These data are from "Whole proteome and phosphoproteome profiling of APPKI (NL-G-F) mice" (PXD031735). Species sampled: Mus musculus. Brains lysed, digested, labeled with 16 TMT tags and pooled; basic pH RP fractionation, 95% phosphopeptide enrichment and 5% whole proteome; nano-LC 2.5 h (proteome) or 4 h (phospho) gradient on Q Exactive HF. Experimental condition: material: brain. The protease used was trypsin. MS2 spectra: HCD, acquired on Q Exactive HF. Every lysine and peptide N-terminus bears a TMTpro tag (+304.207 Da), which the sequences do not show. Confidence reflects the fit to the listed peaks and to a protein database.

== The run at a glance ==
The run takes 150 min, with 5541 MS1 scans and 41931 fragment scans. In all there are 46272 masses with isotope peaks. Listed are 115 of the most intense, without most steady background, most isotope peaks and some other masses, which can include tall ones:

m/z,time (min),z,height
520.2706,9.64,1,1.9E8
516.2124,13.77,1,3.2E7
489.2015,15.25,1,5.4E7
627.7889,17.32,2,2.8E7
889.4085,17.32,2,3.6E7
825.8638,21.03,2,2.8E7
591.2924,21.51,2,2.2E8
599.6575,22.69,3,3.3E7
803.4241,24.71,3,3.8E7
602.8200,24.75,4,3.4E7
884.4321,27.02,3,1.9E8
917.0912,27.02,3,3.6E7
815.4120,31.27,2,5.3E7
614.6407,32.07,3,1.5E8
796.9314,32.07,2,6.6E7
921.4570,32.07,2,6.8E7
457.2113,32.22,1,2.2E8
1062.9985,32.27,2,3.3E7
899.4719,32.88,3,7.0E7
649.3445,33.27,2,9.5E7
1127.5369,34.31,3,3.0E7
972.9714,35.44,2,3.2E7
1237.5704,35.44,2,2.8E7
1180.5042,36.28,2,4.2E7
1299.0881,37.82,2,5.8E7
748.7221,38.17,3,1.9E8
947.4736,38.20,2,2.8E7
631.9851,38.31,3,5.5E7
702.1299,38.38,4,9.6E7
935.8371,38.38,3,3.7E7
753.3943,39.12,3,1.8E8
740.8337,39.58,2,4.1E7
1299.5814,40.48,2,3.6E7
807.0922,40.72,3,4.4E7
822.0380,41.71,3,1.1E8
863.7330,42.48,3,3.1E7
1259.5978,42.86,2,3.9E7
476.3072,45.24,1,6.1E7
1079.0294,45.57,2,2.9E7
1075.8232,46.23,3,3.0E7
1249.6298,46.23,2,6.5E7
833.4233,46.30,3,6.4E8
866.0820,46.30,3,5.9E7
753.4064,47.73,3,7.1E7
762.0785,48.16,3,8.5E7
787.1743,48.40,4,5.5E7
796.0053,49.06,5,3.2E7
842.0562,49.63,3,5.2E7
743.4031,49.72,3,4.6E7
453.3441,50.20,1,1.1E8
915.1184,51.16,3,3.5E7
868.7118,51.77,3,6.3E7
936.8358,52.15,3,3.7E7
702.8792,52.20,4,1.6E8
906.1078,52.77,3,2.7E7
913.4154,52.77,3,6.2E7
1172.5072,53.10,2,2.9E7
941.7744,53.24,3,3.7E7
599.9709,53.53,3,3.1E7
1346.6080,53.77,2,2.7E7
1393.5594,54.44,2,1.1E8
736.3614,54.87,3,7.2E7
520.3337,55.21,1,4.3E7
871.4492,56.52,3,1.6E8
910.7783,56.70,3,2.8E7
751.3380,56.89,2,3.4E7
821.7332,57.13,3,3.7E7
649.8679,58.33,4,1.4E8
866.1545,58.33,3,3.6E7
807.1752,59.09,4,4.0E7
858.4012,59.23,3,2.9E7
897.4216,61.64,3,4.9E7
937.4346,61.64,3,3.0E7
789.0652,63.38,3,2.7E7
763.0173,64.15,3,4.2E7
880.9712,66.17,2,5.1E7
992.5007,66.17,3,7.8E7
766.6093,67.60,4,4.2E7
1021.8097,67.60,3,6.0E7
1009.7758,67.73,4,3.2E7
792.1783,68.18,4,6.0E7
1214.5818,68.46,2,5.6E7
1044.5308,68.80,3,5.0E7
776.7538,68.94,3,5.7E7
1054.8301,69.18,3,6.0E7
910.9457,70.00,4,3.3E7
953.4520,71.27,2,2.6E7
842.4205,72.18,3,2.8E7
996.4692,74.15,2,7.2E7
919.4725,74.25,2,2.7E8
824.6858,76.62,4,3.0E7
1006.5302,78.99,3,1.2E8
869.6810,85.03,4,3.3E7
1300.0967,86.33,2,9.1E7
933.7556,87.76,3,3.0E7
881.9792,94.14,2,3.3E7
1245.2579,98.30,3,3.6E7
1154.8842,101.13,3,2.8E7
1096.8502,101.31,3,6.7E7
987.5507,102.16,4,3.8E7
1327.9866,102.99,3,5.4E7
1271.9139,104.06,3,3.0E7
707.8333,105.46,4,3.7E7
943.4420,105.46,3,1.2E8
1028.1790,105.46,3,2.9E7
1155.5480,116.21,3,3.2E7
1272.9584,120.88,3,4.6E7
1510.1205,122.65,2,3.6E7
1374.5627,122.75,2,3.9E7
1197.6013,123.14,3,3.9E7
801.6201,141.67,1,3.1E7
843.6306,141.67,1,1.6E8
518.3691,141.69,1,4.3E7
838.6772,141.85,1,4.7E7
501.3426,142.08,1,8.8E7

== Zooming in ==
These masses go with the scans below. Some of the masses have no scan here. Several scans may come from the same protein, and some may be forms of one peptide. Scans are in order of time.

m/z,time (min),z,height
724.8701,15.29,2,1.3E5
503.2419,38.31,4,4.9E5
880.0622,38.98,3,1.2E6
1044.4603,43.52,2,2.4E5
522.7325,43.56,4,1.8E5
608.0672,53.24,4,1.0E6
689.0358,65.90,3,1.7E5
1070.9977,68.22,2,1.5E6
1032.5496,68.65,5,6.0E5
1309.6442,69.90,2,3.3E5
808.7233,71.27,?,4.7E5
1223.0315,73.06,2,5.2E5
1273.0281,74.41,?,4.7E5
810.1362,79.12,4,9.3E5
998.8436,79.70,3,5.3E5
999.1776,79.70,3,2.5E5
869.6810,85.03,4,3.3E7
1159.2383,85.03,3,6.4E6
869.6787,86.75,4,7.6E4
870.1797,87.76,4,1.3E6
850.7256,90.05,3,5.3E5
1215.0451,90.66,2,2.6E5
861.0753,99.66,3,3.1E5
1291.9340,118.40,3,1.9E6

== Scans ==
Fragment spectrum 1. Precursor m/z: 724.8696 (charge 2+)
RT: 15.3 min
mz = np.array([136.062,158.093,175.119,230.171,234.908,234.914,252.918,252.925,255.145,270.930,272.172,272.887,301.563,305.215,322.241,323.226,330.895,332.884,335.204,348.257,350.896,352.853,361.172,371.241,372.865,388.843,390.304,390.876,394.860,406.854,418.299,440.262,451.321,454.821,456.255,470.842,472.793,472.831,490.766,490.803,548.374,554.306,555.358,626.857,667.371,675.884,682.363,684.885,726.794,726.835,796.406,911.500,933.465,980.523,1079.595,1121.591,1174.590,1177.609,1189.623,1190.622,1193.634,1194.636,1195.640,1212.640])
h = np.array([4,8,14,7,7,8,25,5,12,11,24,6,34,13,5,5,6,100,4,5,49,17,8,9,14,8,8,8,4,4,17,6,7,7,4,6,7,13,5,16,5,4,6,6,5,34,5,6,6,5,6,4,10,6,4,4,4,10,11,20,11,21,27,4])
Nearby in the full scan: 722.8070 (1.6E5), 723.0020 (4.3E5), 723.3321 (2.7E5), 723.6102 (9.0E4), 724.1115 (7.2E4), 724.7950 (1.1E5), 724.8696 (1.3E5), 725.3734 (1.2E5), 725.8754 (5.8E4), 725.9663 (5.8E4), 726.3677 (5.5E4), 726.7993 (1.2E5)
Best hit: LHNQNS[Phospho]VPR
Posterior probability: 99%
Source protein: Golgin subfamily A member 3 (Golga3, P55937)
Ion assignments:
- p-H3PO4²⁺, 675.884
- y2, 272.172
- b1, 418.299
- y1, 175.119
- whole tag, 305.215
- y2-NH3, 255.145
- y8-H3PO4, 933.465
- y3, 371.241
- y1-NH3, 158.093
- a1, 390.304
- b6-H3PO4, 980.523
- y7-H3PO4, 796.406
- y4-H3PO4, 440.262
- b2, 555.358
- y6-H3PO4, 682.363
- b6-H3PO4²⁺, 490.766
- b5²⁺, 456.255
- y5-H3PO4, 554.306
- b7-H3PO4, 1079.595
- b5, 911.500

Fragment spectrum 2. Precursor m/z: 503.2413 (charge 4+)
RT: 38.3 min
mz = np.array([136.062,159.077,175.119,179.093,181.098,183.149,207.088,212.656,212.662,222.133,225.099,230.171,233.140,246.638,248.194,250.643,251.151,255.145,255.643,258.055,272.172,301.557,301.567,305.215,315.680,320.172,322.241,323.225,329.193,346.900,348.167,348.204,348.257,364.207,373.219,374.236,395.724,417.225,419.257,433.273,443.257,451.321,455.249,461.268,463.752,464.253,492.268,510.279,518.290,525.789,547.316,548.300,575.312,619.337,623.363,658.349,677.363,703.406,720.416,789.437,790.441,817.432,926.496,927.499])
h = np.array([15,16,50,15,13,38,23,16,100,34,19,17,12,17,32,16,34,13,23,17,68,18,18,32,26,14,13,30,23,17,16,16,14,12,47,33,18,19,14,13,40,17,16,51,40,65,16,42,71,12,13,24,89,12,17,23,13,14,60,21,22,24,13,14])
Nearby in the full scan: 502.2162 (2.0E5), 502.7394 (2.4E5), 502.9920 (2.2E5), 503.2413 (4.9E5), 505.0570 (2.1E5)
Best hit: S[Phospho]SGGTPLHS[Phospho]PLHTPR at M+2
Posterior probability: 65%
Could also be: SS[Phospho]GGTPLHS[Phospho]PLHTPR at M+2 - 35%
The peaks do not settle the modification site.
Source protein: Serine/threonine-protein kinase BRSK1 (Brsk1, Q5RJI5)
Ion assignments (first sequence):
- b4-H3PO4, 575.312
- b3-H3PO4, 518.290
- y2, 272.172
- y8-H3PO4²⁺ M+1, 464.253
- y6, 720.416
- b2-H3PO4, 461.268
- y1, 175.119
- y3, 373.219
- y4, 510.279
- y8-H3PO4²⁺, 463.752
- whole tag, 305.215
- y4²⁺, 255.643
- y7-H3PO4 M+1, 790.441
- y7-H3PO4, 789.437
- y4-H2O²⁺, 246.638
- y5, 623.363
- y4-H2O, 492.268
- internal PLH, 348.204
- y8-H3PO4 M+1, 927.499
- y2-NH3, 255.145
- y8-H3PO4, 926.496

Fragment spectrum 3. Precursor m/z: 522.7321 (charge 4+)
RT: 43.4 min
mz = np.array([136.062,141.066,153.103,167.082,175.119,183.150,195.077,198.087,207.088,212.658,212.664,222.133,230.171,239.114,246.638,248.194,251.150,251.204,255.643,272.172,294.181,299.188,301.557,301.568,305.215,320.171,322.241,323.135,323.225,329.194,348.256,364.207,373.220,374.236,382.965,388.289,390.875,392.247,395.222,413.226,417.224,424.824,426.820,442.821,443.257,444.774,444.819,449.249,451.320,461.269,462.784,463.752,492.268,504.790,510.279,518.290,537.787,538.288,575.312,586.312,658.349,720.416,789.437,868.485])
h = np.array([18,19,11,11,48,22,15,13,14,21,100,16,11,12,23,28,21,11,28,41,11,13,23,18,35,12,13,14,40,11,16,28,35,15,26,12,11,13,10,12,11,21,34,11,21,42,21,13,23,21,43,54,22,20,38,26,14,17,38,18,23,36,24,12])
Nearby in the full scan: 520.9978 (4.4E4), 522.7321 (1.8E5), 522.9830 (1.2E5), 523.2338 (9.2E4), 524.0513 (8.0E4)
Best hit: SS[Phospho]GGT[Phospho]PLHS[Phospho]PLHTPR
Posterior probability: 90%
Could also be: S[Phospho]SGGT[Phospho]PLHS[Phospho]PLHTPR - 5%
The peaks do not settle the modification site.
Source protein: Serine/threonine-protein kinase BRSK1 (Brsk1, Q5RJI5)
Ion assignments (first sequence):
- y8-H3PO4²⁺, 463.752
- y1, 175.119
- y2, 272.172
- b4-H3PO4, 575.312
- y4, 510.279
- y6, 720.416
- y3, 373.220
- whole tag, 305.215
- y4²⁺, 255.643
- b3-H3PO4, 518.290
- y7-H3PO4, 789.437
- y4-H2O²⁺, 246.638
- y4-H2O, 492.268
- b2-H3PO4, 461.269
- internal PLHT, 449.249
- b1, 392.247
- y7-H3PO4²⁺, 395.222

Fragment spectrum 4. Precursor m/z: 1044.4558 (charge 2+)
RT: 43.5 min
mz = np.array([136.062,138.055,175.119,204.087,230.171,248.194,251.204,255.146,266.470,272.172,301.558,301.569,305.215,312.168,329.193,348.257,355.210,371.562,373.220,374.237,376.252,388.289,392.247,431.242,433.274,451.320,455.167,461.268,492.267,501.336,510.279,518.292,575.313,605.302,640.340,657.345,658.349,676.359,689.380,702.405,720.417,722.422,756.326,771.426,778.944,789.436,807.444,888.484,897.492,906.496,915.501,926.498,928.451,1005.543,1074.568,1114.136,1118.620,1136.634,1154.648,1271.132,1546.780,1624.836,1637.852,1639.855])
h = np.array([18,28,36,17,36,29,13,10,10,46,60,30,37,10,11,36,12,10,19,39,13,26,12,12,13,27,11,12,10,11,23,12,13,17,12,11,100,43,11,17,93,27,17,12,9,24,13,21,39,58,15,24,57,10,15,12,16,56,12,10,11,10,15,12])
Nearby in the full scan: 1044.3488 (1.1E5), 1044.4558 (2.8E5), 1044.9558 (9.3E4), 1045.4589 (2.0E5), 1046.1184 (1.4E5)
The same neutral mass as scan 3, at another charge and at about the same time. The peaks in common include that scan's b1, y1, y2, y3, y4 and y6.
Best hit: SS[Phospho]GGT[Phospho]PLHS[Phospho]PLHTPR
Posterior probability: 75%
Could also be: S[Phospho]SGGT[Phospho]PLHS[Phospho]PLHTPR - 20%
The peaks do not settle the modification site.
Source protein: Serine/threonine-protein kinase BRSK1 (Brsk1, Q5RJI5)
Ion assignments (first sequence):
- y6, 720.417
- y10-H3PO4, 1136.634
- y2, 272.172
- whole tag, 305.215
- y1, 175.119
- y7-H3PO4, 789.436
- y8-H3PO4, 926.498
- y4, 510.279
- y3, 373.220
- b5-H3PO4, 756.326
- y6-H2O, 702.405
- b4-H3PO4, 575.313
- b3-H3PO4, 518.292
- y3-H2O, 355.210
- b2-H3PO4, 461.268
- b1, 392.247
- y2-NH3, 255.146
- y4-H2O, 492.267

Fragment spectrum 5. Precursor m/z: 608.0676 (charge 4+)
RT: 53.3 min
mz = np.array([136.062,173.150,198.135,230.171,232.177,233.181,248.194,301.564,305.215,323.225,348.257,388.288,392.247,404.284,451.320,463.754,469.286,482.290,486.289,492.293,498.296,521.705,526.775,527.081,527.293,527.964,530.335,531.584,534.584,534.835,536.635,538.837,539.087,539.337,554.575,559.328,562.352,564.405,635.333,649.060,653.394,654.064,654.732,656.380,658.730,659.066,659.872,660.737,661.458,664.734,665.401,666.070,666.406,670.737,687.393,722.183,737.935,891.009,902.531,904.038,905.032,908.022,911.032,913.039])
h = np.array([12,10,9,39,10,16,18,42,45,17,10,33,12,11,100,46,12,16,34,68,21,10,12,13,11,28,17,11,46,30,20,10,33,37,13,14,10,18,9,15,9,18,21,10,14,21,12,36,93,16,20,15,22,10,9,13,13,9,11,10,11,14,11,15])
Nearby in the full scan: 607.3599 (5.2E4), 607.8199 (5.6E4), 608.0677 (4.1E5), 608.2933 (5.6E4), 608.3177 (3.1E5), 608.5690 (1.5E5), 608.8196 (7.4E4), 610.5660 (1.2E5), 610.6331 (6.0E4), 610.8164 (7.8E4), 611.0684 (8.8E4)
Best hit: SS[Phospho]SSKLS[Phospho]RS[Phospho]PLK
Posterior probability: 15%
Could also be: SSSS[Phospho]KLS[Phospho]RS[Phospho]PLK - 10%; SSS[Phospho]SKLS[Phospho]RS[Phospho]PLK - 10%
The peaks do not settle the modification site.
Source protein: Band 4.1-like protein 3 (Epb41l3, Q9WV92), if the peptide is right
Ion assignments (first sequence):
- y1, 451.320
- y3, 661.458
- whole tag, 305.215
- y2, 564.405
- b1, 392.247
- y6-H3PO4²⁺, 527.293
- b4-H3PO4, 635.333

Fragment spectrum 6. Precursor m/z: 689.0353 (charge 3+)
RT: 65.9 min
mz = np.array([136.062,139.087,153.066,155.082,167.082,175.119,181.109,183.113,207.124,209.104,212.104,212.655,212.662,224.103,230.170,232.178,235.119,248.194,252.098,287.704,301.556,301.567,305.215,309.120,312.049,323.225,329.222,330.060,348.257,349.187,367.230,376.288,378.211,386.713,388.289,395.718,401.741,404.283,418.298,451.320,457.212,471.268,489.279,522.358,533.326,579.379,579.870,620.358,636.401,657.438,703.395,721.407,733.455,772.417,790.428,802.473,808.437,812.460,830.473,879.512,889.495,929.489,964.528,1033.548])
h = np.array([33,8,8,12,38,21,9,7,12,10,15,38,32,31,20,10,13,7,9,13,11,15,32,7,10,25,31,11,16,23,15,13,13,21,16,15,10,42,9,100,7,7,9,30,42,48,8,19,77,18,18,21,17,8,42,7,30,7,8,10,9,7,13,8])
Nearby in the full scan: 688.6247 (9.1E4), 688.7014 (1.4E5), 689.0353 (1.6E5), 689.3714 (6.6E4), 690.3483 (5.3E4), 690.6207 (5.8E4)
Best hit: VESTSVGSIS[Phospho]PGGAK at M+1
Posterior probability: 95%
Source protein: Band 4.1-like protein 3 (Epb41l3, Q9WV92)
Ion assignments:
- y1, 451.320
- y4, 636.401
- y3, 579.379
- b5-H2O, 790.428
- b2, 533.326
- b1, 404.283
- whole tag, 305.215
- b5, 808.437
- y2, 522.358
- b4, 721.407
- b3, 620.358
- b4-H2O, 703.395
- y5, 733.455
- y5²⁺, 367.230
- internal PGG, 212.104
- b7, 964.528
- a1, 376.288
- internal PG, 155.082
- y6-H3PO4²⁺, 401.741
- b6-H2O, 889.495
- b8-H2O, 1033.548
- y6-H3PO4, 802.473

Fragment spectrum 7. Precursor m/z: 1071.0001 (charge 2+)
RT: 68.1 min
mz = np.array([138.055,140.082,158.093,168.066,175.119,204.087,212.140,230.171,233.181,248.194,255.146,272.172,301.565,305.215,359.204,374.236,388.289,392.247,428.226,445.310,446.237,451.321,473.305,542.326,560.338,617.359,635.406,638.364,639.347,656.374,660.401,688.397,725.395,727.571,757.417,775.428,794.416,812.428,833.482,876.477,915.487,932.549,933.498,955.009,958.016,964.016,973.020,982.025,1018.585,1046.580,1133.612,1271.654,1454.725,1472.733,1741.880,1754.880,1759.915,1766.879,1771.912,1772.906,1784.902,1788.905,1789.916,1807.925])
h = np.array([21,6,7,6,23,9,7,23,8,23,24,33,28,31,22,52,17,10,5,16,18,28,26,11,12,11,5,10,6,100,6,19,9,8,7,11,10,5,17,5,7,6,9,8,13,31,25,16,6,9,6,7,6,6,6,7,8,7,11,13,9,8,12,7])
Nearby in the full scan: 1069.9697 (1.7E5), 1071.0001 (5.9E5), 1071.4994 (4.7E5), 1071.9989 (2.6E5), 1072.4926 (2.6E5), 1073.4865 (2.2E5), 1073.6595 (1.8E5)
Best hit: S[Phospho]VSGASTGLSSS[Phospho]PLSSPR
Posterior probability: 90%
Could also be: SVS[Phospho]GASTGLSSS[Phospho]PLSSPR - 5%
The peaks do not settle the modification site.
Source protein: Serine/threonine-protein kinase BRSK1 (Brsk1, Q5RJI5)
Ion assignments (first sequence):
- y6, 656.374
- y2, 272.172
- whole tag, 305.215
- b2-H3PO4, 473.305
- y2-NH3, 255.146
- y1, 175.119
- y3, 359.204
- b5-H3PO4, 688.397
- y4, 446.237
- b3-H3PO4, 560.338
- b4-H3PO4, 617.359
- b6-H3PO4, 775.428
- y6-H2O, 638.364
- b8-H3PO4, 933.498
- y7-H3PO4, 725.395
- b9-H3PO4, 1046.580
- y1-NH3, 158.093
- y16-H3PO4, 1472.733
- b10-H3PO4, 1133.612
- y6-NH3, 639.347
- b7-H3PO4, 876.477
- y8-H3PO4, 812.428
- y4-H2O, 428.226

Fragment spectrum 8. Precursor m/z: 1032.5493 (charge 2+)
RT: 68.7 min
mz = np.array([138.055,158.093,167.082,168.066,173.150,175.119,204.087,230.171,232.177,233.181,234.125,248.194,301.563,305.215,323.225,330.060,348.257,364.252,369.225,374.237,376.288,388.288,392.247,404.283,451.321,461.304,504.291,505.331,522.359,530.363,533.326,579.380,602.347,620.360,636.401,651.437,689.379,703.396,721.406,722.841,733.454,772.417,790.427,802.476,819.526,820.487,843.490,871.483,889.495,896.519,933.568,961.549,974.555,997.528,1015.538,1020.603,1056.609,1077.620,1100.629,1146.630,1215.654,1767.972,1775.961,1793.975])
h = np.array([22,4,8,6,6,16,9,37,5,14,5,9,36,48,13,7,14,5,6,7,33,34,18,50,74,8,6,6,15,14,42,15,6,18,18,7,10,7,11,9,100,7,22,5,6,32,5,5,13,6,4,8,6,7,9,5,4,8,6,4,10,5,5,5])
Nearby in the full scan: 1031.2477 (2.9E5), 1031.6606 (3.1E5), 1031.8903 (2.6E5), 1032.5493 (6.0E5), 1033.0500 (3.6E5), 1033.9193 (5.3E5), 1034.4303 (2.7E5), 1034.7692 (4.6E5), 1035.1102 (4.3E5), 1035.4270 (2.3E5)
Best hit: VESTS[Phospho]VGSISPGGAK
Posterior probability: 95%
Source protein: Band 4.1-like protein 3 (Epb41l3, Q9WV92)
Ion assignments:
- y5, 733.454
- y1, 451.321
- b1, 404.283
- whole tag, 305.215
- b2, 533.326
- a1, 376.288
- y6, 820.487
- b5-H3PO4, 790.427
- y4, 636.401
- b3, 620.360
- y2, 522.359
- y3, 579.380
- b6-H3PO4, 889.495
- b4, 721.406
- y9, 1077.620
- b4-H2O, 703.396
- b3-H2O, 602.347
- a2, 505.331
- y8, 1020.603
- y6-H2O, 802.476
- y7, 933.568
- b9-H3PO4, 1146.630

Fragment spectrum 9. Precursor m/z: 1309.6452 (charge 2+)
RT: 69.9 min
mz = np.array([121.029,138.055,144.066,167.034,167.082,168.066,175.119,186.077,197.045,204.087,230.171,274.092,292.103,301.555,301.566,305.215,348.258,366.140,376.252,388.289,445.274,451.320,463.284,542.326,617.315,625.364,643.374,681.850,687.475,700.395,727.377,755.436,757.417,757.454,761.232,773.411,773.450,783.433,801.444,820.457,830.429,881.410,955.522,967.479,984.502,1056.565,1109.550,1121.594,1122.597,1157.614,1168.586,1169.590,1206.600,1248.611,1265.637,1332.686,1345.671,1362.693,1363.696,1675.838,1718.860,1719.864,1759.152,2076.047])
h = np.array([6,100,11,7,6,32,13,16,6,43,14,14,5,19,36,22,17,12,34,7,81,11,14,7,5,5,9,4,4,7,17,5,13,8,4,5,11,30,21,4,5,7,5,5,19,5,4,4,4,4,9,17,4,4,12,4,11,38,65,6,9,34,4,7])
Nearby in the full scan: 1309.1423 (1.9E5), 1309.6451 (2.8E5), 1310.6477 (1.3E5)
Best hit: AS[Phospho]PTGTPGTTPPPSPGGGVGGAAWR at M+1
Posterior probability: 50%
Could also be: ASPT[Phospho]GTPGTTPPPSPGGGVGGAAWR at M+1 - 40%; ASPTGT[Phospho]PGTTPPPSPGGGVGGAAWR at M+1 - 10%
The peaks do not settle the modification site.
Source protein: Serine/threonine-protein kinase BRSK1 (Brsk1, Q5RJI5)
Ion assignments (first sequence):
- b2-H3PO4, 445.274
- y15 M+1, 1363.696
- y15, 1362.693
- b1, 376.252
- y19 M+1, 1719.864
- whole tag, 305.215
- b6-H3PO4, 801.444
- y11, 984.502
- a1, 348.258
- y13 M+1, 1169.590
- y1, 175.119
- y14, 1265.637
- y15-NH3, 1345.671
- y13, 1168.586
- b4-H3PO4, 643.374
- y19, 1718.860
- b5-H3PO4, 700.395
- b6-H2O, 881.410
- b3-H3PO4, 542.326
- y6, 617.315
- y8, 773.411
- y11-NH3, 967.479
- b9-H3PO4, 1056.565
- y9, 830.429
- b8-H3PO4, 955.522
- y14-NH3, 1248.611
- y15²⁺, 681.850
- b10-H3PO4, 1157.614

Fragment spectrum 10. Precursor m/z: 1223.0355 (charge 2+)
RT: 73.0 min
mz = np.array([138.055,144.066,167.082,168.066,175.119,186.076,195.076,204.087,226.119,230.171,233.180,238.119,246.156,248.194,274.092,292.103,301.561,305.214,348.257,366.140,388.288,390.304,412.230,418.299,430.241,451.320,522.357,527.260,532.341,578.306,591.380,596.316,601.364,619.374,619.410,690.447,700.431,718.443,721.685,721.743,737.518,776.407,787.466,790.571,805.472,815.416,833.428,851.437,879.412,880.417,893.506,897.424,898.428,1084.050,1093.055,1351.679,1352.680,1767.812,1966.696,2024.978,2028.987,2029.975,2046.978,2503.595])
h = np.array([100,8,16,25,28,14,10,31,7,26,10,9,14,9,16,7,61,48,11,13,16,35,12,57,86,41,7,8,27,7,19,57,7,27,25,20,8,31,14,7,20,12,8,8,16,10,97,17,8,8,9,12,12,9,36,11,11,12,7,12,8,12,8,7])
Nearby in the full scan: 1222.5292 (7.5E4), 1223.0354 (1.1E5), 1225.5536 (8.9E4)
Best hit: INSVSS[Phospho]QFSDGPM[Oxidation]PS[Phospho]PSAR at M+1
Posterior probability: 75%
Could also be: INSVSSQFS[Phospho]DGPM[Oxidation]PS[Phospho]PSAR at M+1 - 20%
The peaks do not settle the modification site.
Source protein: Receptor-type tyrosine-protein phosphatase N2 (Ptprn2, P80560)
Ion assignments (first sequence):
- y4, 430.241
- y6-H3PO4, 596.316
- b1, 418.299
- whole tag, 305.214
- a1, 390.304
- b4, 718.443
- y1, 175.119
- b2, 532.341
- b3, 619.374
- a4, 690.447
- a3, 591.380
- b5, 805.472
- y2, 246.156
- y9-H3PO4 M+1, 898.428
- y9-H3PO4, 897.424
- y4-H2O, 412.230
- b10-H3PO4 M+1, 1352.680
- b10-H3PO4, 1351.679
- b4-H2O, 700.431
- b5-H2O, 787.466
- b3-H2O, 601.364

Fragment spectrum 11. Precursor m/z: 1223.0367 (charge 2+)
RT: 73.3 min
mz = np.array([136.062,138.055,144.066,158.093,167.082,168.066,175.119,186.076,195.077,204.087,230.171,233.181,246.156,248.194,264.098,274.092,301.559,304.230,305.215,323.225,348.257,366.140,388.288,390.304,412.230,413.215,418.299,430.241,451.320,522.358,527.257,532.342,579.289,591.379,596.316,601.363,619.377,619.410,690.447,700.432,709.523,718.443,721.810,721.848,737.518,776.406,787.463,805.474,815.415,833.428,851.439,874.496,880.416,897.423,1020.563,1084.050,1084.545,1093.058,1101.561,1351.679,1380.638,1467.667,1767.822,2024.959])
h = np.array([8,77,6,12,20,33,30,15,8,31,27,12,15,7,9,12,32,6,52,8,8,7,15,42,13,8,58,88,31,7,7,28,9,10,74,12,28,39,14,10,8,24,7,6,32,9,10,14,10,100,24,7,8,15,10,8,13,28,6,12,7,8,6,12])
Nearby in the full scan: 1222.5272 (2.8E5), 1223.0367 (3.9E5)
Best hit: INSVSSQFS[Phospho]DGPM[Oxidation]PS[Phospho]PSAR at M+1
Posterior probability: 90%
Could also be: INSVSS[Phospho]QFSDGPM[Oxidation]PS[Phospho]PSAR at M+1 - 10%
The peaks do not settle the modification site.
Source protein: Receptor-type tyrosine-protein phosphatase N2 (Ptprn2, P80560)
Ion assignments (first sequence):
- y4, 430.241
- y6-H3PO4, 596.316
- b1, 418.299
- whole tag, 305.215
- a1, 390.304
- y1, 175.119
- b2, 532.342
- b3, 619.377
- b4, 718.443
- y2, 246.156
- y9-H3PO4, 897.423
- b5, 805.474
- a4, 690.447
- y4-H2O, 412.230
- b3-H2O, 601.363
- y1-NH3, 158.093
- b10-H3PO4, 1351.679
- b5-H2O, 787.463
- b7, 1020.563
- b4-H2O, 700.432
- a3, 591.379
- y4-NH3, 413.215
- b6-H2O, 874.496

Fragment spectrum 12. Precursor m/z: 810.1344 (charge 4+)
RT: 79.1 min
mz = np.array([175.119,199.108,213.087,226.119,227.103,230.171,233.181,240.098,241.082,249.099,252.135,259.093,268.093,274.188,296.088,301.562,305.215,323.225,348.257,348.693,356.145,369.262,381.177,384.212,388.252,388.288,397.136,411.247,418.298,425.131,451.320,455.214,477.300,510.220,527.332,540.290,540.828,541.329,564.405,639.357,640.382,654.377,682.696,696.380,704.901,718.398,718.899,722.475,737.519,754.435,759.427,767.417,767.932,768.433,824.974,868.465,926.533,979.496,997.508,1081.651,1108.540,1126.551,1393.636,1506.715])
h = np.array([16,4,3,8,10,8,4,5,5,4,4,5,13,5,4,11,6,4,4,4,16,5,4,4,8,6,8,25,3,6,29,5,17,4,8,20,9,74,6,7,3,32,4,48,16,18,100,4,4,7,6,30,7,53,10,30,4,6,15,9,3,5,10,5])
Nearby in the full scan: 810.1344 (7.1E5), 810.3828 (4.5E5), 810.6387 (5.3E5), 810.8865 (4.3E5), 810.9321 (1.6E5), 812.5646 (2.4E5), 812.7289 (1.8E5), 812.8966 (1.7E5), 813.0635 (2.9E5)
Best hit: KSEQPEEVLS[Phospho]S[Phospho]EEETAGVEHVR
Posterior probability: 99%
Source protein: Receptor-type tyrosine-protein phosphatase N2 (Ptprn2, P80560)
Ion assignments:
- b7²⁺, 718.899
- b4²⁺, 541.329
- b8²⁺, 768.433
- y6, 696.380
- b6²⁺, 654.377
- y7, 767.417
- y8, 868.465
- y3, 411.247
- y4, 540.290
- b3²⁺, 477.300
- internal PEE, 356.145
- y1, 175.119
- y9, 997.508
- internal PE, 227.103
- b9²⁺, 824.974
- b4, 1081.651
- internal QP, 226.119
- y5, 639.357
- b8-H2O²⁺, 759.427
- whole tag, 305.215
- y9-H2O, 979.496
- y2, 274.188
- b1²⁺, 369.262
- internal EE, 259.093
- internal PEEV, 455.214
- y10, 1126.551
- internal EE-H2O, 241.082
- y6²⁺, 348.693
- internal PE-CO, 199.108
- b1, 737.519
- y7²⁺, 384.212
- y10-H2O, 1108.540

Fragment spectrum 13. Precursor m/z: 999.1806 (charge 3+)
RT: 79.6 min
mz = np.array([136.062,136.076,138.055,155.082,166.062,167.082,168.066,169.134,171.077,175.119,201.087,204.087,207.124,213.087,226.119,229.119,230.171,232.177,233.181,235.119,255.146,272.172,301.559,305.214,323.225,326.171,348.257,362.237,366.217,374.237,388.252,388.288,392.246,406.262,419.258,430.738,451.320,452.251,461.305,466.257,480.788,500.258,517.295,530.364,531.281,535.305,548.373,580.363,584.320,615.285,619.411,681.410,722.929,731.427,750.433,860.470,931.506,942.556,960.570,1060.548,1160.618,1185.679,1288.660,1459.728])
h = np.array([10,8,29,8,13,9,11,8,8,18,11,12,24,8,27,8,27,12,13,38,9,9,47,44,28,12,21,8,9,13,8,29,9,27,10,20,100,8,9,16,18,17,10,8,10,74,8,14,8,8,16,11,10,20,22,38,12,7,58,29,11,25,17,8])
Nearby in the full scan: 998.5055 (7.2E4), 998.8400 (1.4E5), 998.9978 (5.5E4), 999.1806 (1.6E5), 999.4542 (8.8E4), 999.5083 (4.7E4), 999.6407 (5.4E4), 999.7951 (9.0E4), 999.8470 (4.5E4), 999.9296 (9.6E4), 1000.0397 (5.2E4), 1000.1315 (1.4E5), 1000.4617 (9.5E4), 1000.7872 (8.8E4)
Best hit: TEPVEAEVESTPHPQPLS[Phospho]TEK at M+2
Posterior probability: 95%
Source protein: Band 4.1-like protein 3 (Epb41l3, Q9WV92)
Ion assignments:
- y1, 451.320
- b2, 535.305
- y6-H3PO4, 960.570
- whole tag, 305.214
- b5, 860.470
- b7, 1060.548
- b1, 406.262
- y8-H3PO4, 1185.679
- y4-H3PO4, 750.433
- b4, 731.427
- y6-H3PO4²⁺, 480.788
- b9, 1288.660
- y2, 580.363
- b6, 931.506
- internal EPV, 326.171
- y3, 681.410
- b2-H2O, 517.295

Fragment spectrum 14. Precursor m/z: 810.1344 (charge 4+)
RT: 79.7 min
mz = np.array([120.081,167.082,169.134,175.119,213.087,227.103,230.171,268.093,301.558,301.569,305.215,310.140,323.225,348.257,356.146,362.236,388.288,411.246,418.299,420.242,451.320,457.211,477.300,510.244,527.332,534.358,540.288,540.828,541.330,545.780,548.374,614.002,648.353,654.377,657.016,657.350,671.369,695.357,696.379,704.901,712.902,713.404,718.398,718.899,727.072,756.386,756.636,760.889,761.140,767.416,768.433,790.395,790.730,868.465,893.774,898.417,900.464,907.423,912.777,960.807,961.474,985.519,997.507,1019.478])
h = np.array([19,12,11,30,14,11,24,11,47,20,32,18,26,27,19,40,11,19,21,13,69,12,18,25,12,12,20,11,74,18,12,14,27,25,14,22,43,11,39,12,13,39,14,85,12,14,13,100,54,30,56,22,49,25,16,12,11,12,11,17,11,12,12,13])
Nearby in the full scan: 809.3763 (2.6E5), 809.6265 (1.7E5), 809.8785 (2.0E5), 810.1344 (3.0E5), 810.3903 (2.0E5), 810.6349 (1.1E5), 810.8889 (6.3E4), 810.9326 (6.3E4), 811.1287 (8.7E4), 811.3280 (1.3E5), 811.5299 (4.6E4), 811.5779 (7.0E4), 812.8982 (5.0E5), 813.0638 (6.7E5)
Same precursor as scan 12. The peaks in common include that scan's b8²⁺, y1, y3, y4, y6, y7, y8 and y9.
Best hit: KSEQPEEVLS[Phospho]S[Phospho]EEETAGVEHVR
Posterior probability: 99%
Source protein: Receptor-type tyrosine-protein phosphatase N2 (Ptprn2, P80560)
Ion assignments:
- b7²⁺, 718.899
- b4²⁺, 541.330
- b8²⁺, 768.433
- y6, 696.379
- whole tag, 305.215
- y7, 767.416
- y1, 175.119
- y8, 868.465
- b6²⁺, 654.377
- y4, 540.288
- internal PEE, 356.146
- y3, 411.246
- b3²⁺, 477.300
- y9, 997.507

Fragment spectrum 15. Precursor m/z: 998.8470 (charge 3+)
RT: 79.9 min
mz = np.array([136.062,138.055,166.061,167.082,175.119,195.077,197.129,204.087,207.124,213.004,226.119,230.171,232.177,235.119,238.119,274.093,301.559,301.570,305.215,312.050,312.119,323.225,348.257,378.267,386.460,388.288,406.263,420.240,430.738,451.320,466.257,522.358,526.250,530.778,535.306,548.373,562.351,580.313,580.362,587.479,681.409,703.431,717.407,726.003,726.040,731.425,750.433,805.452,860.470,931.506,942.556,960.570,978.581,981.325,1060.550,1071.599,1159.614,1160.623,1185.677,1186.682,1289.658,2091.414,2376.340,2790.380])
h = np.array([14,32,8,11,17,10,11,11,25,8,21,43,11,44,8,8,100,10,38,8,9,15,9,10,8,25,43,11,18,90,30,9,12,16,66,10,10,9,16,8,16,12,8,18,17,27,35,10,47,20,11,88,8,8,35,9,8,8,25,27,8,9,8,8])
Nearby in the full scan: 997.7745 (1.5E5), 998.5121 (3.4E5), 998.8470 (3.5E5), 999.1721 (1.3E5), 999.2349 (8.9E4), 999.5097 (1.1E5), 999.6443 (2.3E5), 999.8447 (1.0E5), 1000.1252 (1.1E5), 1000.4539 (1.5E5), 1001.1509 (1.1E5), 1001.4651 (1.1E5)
Best hit: TEPVEAEVESTPHPQPLS[Phospho]TEK at M+1
Posterior probability: 85%
Source protein: Band 4.1-like protein 3 (Epb41l3, Q9WV92)
Ion assignments:
- y1, 451.320
- y6-H3PO4, 960.570
- b2, 535.306
- b5, 860.470
- internal PH, 235.119
- b1, 406.263
- whole tag, 305.215
- b7, 1060.550
- y4-H3PO4, 750.433
- b4, 731.425
- y8-H3PO4 M+1, 1186.682
- y8-H3PO4, 1185.677
- internal PH-CO, 207.124
- internal PQ, 226.119
- b6, 931.506
- y2, 580.362
- y3, 681.409
- internal PVEAE, 526.250
- a4, 703.431
- internal PV, 197.129
- y2-H2O, 562.351
- a1, 378.267
- b8 M+1, 1160.623
- b8, 1159.614

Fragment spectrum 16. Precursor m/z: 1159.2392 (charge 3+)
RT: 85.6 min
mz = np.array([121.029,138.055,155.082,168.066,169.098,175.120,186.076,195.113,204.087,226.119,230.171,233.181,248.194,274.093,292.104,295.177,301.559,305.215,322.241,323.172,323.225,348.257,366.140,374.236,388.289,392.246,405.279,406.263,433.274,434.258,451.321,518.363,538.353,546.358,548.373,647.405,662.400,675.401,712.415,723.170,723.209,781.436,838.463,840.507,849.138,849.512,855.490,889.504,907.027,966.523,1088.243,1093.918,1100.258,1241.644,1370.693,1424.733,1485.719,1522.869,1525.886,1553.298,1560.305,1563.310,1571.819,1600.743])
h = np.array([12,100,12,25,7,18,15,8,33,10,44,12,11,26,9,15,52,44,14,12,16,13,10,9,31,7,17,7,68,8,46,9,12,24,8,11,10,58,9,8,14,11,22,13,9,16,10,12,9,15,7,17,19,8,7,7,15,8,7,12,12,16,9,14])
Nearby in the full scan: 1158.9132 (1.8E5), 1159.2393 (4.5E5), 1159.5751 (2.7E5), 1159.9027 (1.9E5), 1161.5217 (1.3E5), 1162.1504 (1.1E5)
Best hit: QLEYQQFEDDKLS[Phospho]QRS[Phospho]SSSK
Posterior probability: 90%
Source protein: Band 4.1-like protein 3 (Epb41l3, Q9WV92)
Ion assignments:
- b1, 433.274
- b3, 675.401
- y1, 451.321
- whole tag, 305.215
- b2, 546.358
- b4, 838.463
- a1, 405.279
- b9, 1485.719
- b5, 966.523
- b10, 1600.743
- y10-H3PO4²⁺, 889.504
- y2, 538.353
- a3, 647.405
- y5-H3PO4, 781.436
- y4, 712.415
- a2, 518.363
- b7, 1241.644
- b8, 1370.693

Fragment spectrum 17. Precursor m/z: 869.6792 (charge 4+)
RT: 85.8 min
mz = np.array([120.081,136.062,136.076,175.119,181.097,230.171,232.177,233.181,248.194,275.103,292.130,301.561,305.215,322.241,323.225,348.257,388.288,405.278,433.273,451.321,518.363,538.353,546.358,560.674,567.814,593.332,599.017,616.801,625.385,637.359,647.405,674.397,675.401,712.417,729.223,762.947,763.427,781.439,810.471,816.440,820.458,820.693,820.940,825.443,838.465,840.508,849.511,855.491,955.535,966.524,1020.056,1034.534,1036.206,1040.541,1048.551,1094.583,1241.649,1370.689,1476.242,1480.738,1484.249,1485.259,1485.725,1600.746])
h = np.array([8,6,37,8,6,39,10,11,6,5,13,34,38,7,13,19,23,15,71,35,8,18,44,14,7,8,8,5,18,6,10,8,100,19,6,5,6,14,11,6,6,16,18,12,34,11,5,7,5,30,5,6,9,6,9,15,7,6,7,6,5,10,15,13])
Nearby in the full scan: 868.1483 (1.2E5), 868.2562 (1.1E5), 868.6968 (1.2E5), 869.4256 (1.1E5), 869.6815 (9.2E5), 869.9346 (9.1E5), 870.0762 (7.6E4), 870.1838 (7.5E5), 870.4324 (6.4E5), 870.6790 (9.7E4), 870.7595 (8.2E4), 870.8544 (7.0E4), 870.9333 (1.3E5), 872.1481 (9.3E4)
The same neutral mass as scan 16, in a different charge state and at about the same time. The peaks in common include scan 16's b5, b7, b8, b9, b10, y1, y2 and y4.
Best hit: QLEYQQFEDDKLS[Phospho]QRS[Phospho]SSSK
Posterior probability: 90%
Could also be: QLEYQQFEDDKLS[Phospho]QRSS[Phospho]SSK - 10%
The peaks do not settle the modification site.
Source protein: Band 4.1-like protein 3 (Epb41l3, Q9WV92)
Ion assignments (first sequence):
- b3, 675.401
- b1, 433.273
- b2, 546.358
- whole tag, 305.215
- Imm-Y, 136.076
- y1, 451.321
- b4, 838.465
- b5, 966.524
- y4, 712.417
- y2, 538.353
- y3, 625.385
- a1, 405.278
- b6, 1094.583
- b9, 1485.725
- y5-H3PO4, 781.439
- b10, 1600.746
- internal YQ, 292.130
- a4, 810.471
- a3, 647.405
- a2, 518.363
- Imm-F, 120.081
- b7, 1241.649
- b8, 1370.689
- b4-H2O, 820.458
- y8-H3PO4²⁺, 616.801

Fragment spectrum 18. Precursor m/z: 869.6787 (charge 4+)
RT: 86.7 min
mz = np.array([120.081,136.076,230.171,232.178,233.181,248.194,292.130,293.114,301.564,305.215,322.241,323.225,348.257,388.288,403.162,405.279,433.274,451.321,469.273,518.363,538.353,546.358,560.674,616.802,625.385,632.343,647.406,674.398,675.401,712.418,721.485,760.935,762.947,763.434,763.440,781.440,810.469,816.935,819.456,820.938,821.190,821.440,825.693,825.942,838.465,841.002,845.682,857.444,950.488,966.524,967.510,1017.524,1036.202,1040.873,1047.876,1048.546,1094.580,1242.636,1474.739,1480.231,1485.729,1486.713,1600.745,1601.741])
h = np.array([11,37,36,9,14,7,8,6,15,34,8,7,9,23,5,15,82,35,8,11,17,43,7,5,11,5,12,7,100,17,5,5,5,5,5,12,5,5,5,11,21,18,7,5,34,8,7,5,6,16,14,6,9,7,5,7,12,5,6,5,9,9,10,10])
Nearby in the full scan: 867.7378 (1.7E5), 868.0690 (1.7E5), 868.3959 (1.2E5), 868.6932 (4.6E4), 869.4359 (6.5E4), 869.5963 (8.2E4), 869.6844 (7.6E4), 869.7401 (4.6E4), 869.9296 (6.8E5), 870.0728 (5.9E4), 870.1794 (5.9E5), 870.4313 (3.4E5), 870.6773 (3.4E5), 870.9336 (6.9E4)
The same precursor as scan 17. Shared peaks include scan 17's b5, b6, b9, b10, y1, y2, y3 and y4.
Best hit: QLEYQQFEDDKLS[Phospho]QRS[Phospho]SSSK
Posterior probability: 90%
Could also be: QLEYQQFEDDKLS[Phospho]QRSS[Phospho]SSK - 5%
The peaks do not settle the modification site.
Source protein: Band 4.1-like protein 3 (Epb41l3, Q9WV92)
Ion assignments (first sequence):
- b3, 675.401
- b1, 433.274
- b2, 546.358
- Imm-Y, 136.076
- y1, 451.321
- b4, 838.465
- whole tag, 305.215
- b4-NH3, 821.440
- y2, 538.353
- y4, 712.418
- b5, 966.524
- a1, 405.279
- a3, 647.406
- b6, 1094.580
- y5-H3PO4, 781.440
- y3, 625.385
- Imm-F, 120.081
- a2, 518.363
- b10 M+1, 1601.741
- b10, 1600.745
- b9, 1485.729
- internal YQ, 292.130
- y6-H3PO4²⁺, 469.273
- internal EY, 293.114
- y8-H3PO4²⁺, 616.802
- a4, 810.469

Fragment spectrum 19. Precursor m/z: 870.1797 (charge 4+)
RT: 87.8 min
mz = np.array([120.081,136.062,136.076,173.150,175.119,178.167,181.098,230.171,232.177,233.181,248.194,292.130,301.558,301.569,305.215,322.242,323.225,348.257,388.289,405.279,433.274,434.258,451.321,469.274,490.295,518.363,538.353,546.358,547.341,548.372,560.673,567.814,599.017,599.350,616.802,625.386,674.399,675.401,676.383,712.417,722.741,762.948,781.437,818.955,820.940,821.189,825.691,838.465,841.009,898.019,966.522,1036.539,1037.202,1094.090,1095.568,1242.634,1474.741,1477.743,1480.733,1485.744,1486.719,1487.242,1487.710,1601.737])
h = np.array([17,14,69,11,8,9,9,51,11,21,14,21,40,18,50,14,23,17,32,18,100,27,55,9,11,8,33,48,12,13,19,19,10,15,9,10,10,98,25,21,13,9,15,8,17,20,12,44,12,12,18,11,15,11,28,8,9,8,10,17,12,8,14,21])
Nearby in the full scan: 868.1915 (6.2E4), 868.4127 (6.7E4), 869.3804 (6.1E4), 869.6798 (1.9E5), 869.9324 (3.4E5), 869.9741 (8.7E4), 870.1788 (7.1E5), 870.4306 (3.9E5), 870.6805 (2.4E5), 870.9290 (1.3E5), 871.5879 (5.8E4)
Best hit: QLEYQQFEDDKLS[Phospho]QRS[Phospho]SSSK at M+2
Posterior probability: 50%
Could also be: QLEYQQ[Deamidated]FEDDKLSQRS[Phospho]S[Phospho]SSK at M+1 - 40%
Source protein: Band 4.1-like protein 3 (Epb41l3, Q9WV92)
Ion assignments (first sequence):
- b1, 433.274
- b3, 675.401
- Imm-Y, 136.076
- y1, 451.321
- whole tag, 305.215
- b2, 546.358
- b4, 838.465
- y2, 538.353
- y4, 712.417
- internal YQ, 292.130
- a1, 405.279
- b5, 966.522
- Imm-F, 120.081
- y5-H3PO4, 781.437
- y3, 625.386
- y6-H3PO4²⁺, 469.274
- y8-H3PO4²⁺, 616.802
- a2, 518.363

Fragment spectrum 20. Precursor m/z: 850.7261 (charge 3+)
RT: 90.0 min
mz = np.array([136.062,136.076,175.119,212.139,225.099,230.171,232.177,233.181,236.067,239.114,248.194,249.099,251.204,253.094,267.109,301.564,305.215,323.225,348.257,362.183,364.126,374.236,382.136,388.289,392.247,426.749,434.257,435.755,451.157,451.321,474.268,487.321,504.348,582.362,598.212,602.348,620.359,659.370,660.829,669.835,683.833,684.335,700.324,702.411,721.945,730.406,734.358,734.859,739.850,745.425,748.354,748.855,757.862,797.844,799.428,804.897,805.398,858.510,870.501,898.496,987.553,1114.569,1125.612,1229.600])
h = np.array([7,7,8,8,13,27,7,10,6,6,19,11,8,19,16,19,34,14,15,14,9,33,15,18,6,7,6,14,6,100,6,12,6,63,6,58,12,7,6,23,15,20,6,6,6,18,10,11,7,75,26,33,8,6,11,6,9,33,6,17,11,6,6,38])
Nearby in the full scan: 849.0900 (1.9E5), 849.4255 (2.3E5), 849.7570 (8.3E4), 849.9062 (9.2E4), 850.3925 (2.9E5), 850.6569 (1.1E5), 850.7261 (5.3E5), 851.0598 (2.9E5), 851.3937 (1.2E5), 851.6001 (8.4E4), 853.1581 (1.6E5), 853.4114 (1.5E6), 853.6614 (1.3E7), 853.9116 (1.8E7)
Best hit: S[Phospho]LDGAS[Phospho]VSENHEIYMK at M+2
Posterior probability: 55%
Could also be: S[Phospho]LDGASVS[Phospho]ENHEIYMK at M+2 - 25%
The peaks do not settle the modification site.
Source protein: Band 4.1-like protein 3 (Epb41l3, Q9WV92), if the peptide is right
Ion assignments (first sequence):
- y1, 451.321
- y3, 745.425
- y2, 582.362
- b3-H3PO4, 602.348
- whole tag, 305.215
- y4, 858.510
- b5-H3PO4, 730.406
- b2-H3PO4, 487.321
- y5, 987.553
- Imm-Y, 136.076
- b4-H3PO4, 659.370
- b3, 700.324

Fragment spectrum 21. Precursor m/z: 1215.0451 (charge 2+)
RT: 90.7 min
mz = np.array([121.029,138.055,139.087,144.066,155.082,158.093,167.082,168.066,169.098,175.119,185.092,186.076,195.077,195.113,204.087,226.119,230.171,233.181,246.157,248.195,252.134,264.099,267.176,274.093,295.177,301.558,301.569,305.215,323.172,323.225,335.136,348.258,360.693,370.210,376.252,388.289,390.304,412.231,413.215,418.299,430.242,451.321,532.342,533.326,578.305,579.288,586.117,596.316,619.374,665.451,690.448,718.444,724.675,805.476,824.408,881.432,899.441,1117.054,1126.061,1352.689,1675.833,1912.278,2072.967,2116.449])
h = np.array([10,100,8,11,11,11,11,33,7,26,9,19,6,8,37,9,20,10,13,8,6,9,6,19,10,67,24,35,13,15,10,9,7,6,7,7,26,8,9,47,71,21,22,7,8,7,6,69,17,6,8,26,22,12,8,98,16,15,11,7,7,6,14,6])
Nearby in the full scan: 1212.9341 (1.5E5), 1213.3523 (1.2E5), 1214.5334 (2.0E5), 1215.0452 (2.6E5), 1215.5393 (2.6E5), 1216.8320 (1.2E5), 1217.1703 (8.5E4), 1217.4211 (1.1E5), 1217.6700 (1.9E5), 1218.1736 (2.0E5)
Best hit: INSVSS[Phospho]QFSDGPMPS[Phospho]PSAR at M+1
Posterior probability: 70%
Could also be: INSVSSQFS[Phospho]DGPMPS[Phospho]PSAR at M+1 - 15%
The peaks do not settle the modification site.
Source protein: Receptor-type tyrosine-protein phosphatase N2 (Ptprn2, P80560)
Ion assignments (first sequence):
- y9-H3PO4, 881.432
- y4, 430.242
- y6-H3PO4, 596.316
- b1, 418.299
- whole tag, 305.215
- b4, 718.444
- a1, 390.304
- y1, 175.119
- b2, 532.342
- b3, 619.374
- y2, 246.157
- b5, 805.476
- y1-NH3, 158.093
- y4-NH3, 413.215
- y4-H2O, 412.231
- a4, 690.448
- y8-H3PO4, 824.408

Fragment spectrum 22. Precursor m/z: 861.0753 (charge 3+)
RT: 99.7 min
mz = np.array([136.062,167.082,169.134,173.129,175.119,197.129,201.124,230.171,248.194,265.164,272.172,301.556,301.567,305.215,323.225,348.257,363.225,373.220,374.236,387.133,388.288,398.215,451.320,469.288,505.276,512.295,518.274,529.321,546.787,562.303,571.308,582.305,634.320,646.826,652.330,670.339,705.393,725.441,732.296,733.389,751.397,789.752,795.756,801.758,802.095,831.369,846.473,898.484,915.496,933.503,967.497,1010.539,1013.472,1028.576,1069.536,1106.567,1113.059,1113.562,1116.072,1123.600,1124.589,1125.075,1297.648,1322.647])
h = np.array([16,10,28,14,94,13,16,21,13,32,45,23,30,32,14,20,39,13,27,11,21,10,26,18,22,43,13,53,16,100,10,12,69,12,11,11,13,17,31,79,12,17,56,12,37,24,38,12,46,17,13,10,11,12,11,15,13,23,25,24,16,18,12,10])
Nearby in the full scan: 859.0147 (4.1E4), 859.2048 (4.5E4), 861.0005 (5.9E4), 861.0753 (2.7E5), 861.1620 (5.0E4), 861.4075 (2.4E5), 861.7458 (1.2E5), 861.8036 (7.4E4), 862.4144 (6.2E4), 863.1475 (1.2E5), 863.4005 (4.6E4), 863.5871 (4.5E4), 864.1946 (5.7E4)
Best hit: S[Phospho]MEVLSITDAGSGGS[Phospho]PVPTRR
Posterior probability: 85%
Could also be: S[Phospho]MEVLSITDAGS[Phospho]GGSPVPTRR - 5%; S[Phospho]MEVLSIT[Phospho]DAGSGGSPVPTRR - 5%
The peaks do not settle the modification site.
Source protein: Serine/threonine-protein kinase BRSK1 (Brsk1, Q5RJI5)
Ion assignments (first sequence):
- y12-H3PO4²⁺, 562.303
- y1, 175.119
- b4-H3PO4, 733.389
- b3-H3PO4, 634.320
- y4, 529.321
- y4-NH3, 512.295
- y6²⁺, 363.225
- b5-H3PO4, 846.473
- y4²⁺, 265.164
- whole tag, 305.215
- b3, 732.296
- internal PV-CO, 169.134
- b4, 831.369
- y12-H3PO4, 1123.600
- b2-H3PO4, 505.276
- b6-H3PO4, 933.503
- y6, 725.441
- internal LS, 201.124
- internal LS-CO, 173.129
- internal PV, 197.129
- b6-H2O, 1013.472
- y14-H3PO4²⁺, 670.339

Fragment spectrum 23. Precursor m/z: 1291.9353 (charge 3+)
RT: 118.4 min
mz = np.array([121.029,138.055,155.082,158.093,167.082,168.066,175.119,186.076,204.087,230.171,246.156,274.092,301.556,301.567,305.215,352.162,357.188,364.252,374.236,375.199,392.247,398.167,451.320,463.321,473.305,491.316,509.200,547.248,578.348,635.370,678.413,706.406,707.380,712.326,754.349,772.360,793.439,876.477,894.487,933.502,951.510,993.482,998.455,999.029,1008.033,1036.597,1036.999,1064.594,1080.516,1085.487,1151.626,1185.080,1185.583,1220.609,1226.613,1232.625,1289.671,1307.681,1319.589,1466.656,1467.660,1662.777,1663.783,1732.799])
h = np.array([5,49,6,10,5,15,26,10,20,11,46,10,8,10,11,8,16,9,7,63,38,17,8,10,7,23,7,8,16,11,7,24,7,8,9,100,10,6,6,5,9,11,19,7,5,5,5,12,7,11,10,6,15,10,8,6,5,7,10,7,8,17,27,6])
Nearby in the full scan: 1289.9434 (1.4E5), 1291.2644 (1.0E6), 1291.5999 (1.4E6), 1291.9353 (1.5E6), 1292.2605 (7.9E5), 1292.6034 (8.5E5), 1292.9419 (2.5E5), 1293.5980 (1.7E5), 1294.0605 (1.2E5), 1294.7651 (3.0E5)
Best hit: SVSGASTGLSSS[Phospho]PLSSPRS[Phospho]PVFSFSPEPGAGDEAR at M+2
Posterior probability: 50%
Could also be: SVSGASTGLSSS[Phospho]PLSS[Phospho]PRSPVFSFSPEPGAGDEAR at M+2 - 25%; SVSGASTGLSSS[Phospho]PLS[Phospho]SPRSPVFSFSPEPGAGDEAR at M+2 - 5%; SVSGASTGLSS[Phospho]SPLSSPRS[Phospho]PVFSFSPEPGAGDEAR at M+2 - 5%
The peaks do not settle the modification site.
Source protein: Serine/threonine-protein kinase BRSK1 (Brsk1, Q5RJI5)
Ion assignments (first sequence):
- y8, 772.360
- y3, 375.199
- y2, 246.156
- b1, 392.247
- y16 M+1, 1663.783
- y1, 175.119
- b5, 706.406
- b2, 491.316
- y10, 998.455
- y16, 1662.777
- internal PGAGD, 398.167
- b3, 578.348
- y3-H2O, 357.188
- y23-H3PO4²⁺ M+1, 1185.583
- b9, 1064.594
- whole tag, 305.215
- y11, 1085.487
- b4, 635.370
- y13, 1319.589
- a2, 463.321
- y1-NH3, 158.093
- b10, 1151.626
- b6, 793.439
- y8-H2O, 754.349
- b8, 951.510
- a1, 364.252
- y14 M+1, 1467.660
- y5, 547.248
- a5, 678.413
- b2-H2O, 473.305
- b12-H3PO4, 1307.681
- y14, 1466.656
- y23-H3PO4²⁺, 1185.080
- internal PG, 155.082
- b7-H2O, 876.477
- b7, 894.487
- a9, 1036.597
- b8-H2O, 933.502

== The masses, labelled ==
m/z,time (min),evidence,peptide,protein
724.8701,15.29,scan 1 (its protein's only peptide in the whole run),LHNQNS[Phospho]VPR,Golga3 (rests on one peptide)
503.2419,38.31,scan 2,S[Phospho]SGGTPLHS[Phospho]PLHTPR at M+2 (site uncertain),Brsk1
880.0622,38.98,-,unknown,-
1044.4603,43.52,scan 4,SS[Phospho]GGT[Phospho]PLHS[Phospho]PLHTPR (site uncertain),Brsk1
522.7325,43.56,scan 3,SS[Phospho]GGT[Phospho]PLHS[Phospho]PLHTPR (site uncertain),Brsk1
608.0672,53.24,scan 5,SS[Phospho]SSKLS[Phospho]RS[Phospho]PLK (only a guess),"Epb41l3, if the peptide is right"
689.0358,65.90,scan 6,VESTSVGSIS[Phospho]PGGAK at M+1,Epb41l3
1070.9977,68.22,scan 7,S[Phospho]VSGASTGLSSS[Phospho]PLSSPR (site uncertain),Brsk1
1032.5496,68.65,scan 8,VESTS[Phospho]VGSISPGGAK,Epb41l3
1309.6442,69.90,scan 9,AS[Phospho]PTGTPGTTPPPSPGGGVGGAAWR at M+1 (site uncertain),Brsk1
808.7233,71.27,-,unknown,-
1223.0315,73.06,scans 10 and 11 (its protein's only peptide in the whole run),INSVSSQFS[Phospho]DGPM[Oxidation]PS[Phospho]PSAR at M+1 (site uncertain),Ptprn2 (rests on one peptide)
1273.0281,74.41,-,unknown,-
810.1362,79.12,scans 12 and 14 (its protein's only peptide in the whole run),KSEQPEEVLS[Phospho]S[Phospho]EEETAGVEHVR,Ptprn2 (rests on one peptide)
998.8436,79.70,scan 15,TEPVEAEVESTPHPQPLS[Phospho]TEK at M+1,Epb41l3
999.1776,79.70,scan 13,TEPVEAEVESTPHPQPLS[Phospho]TEK at M+2,Epb41l3
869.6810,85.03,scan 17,QLEYQQFEDDKLS[Phospho]QRS[Phospho]SSSK (site uncertain),Epb41l3
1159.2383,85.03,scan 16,QLEYQQFEDDKLS[Phospho]QRS[Phospho]SSSK,Epb41l3
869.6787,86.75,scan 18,QLEYQQFEDDKLS[Phospho]QRS[Phospho]SSSK (site uncertain),Epb41l3
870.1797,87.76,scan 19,QLEYQQFEDDKLS[Phospho]QRS[Phospho]SSSK at M+2 (modification uncertain),Epb41l3
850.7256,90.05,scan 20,S[Phospho]LDGAS[Phospho]VSENHEIYMK at M+2 (uncertain),"Epb41l3, if the peptide is right"
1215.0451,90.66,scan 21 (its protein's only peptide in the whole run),INSVSS[Phospho]QFSDGPMPS[Phospho]PSAR at M+1 (site uncertain),Ptprn2 (rests on one peptide)
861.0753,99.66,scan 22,S[Phospho]MEVLSITDAGSGGS[Phospho]PVPTRR (site uncertain),Brsk1
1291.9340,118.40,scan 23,SVSGASTGLSSS[Phospho]PLSSPRS[Phospho]PVFSFSPEPGAGDEAR at M+2 (site uncertain),Brsk1

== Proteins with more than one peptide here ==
- Scans 2, 3, 4, 7, 9, 22 and 23: 5 peptides of Serine/threonine-protein kinase BRSK1 (Brsk1, Q5RJI5). These scans cover residues 399-419, 432-466 and 511-550 of its 778 residues.
- Scans 6, 8, 13, 15, 16, 17, 18 and 19: 3 peptides of Band 4.1-like protein 3 (Epb41l3, Q9WV92). These scans cover residues 84-103, 669-689 and 795-809 of its 929 residues. Scans 5 and 20 may belong here too.
- Scans 10, 11, 12, 14 and 21: 2 peptides of Receptor-type tyrosine-protein phosphatase N2 (Ptprn2, P80560). These scans cover residues 413-434 and 676-694 of its 1001 residues.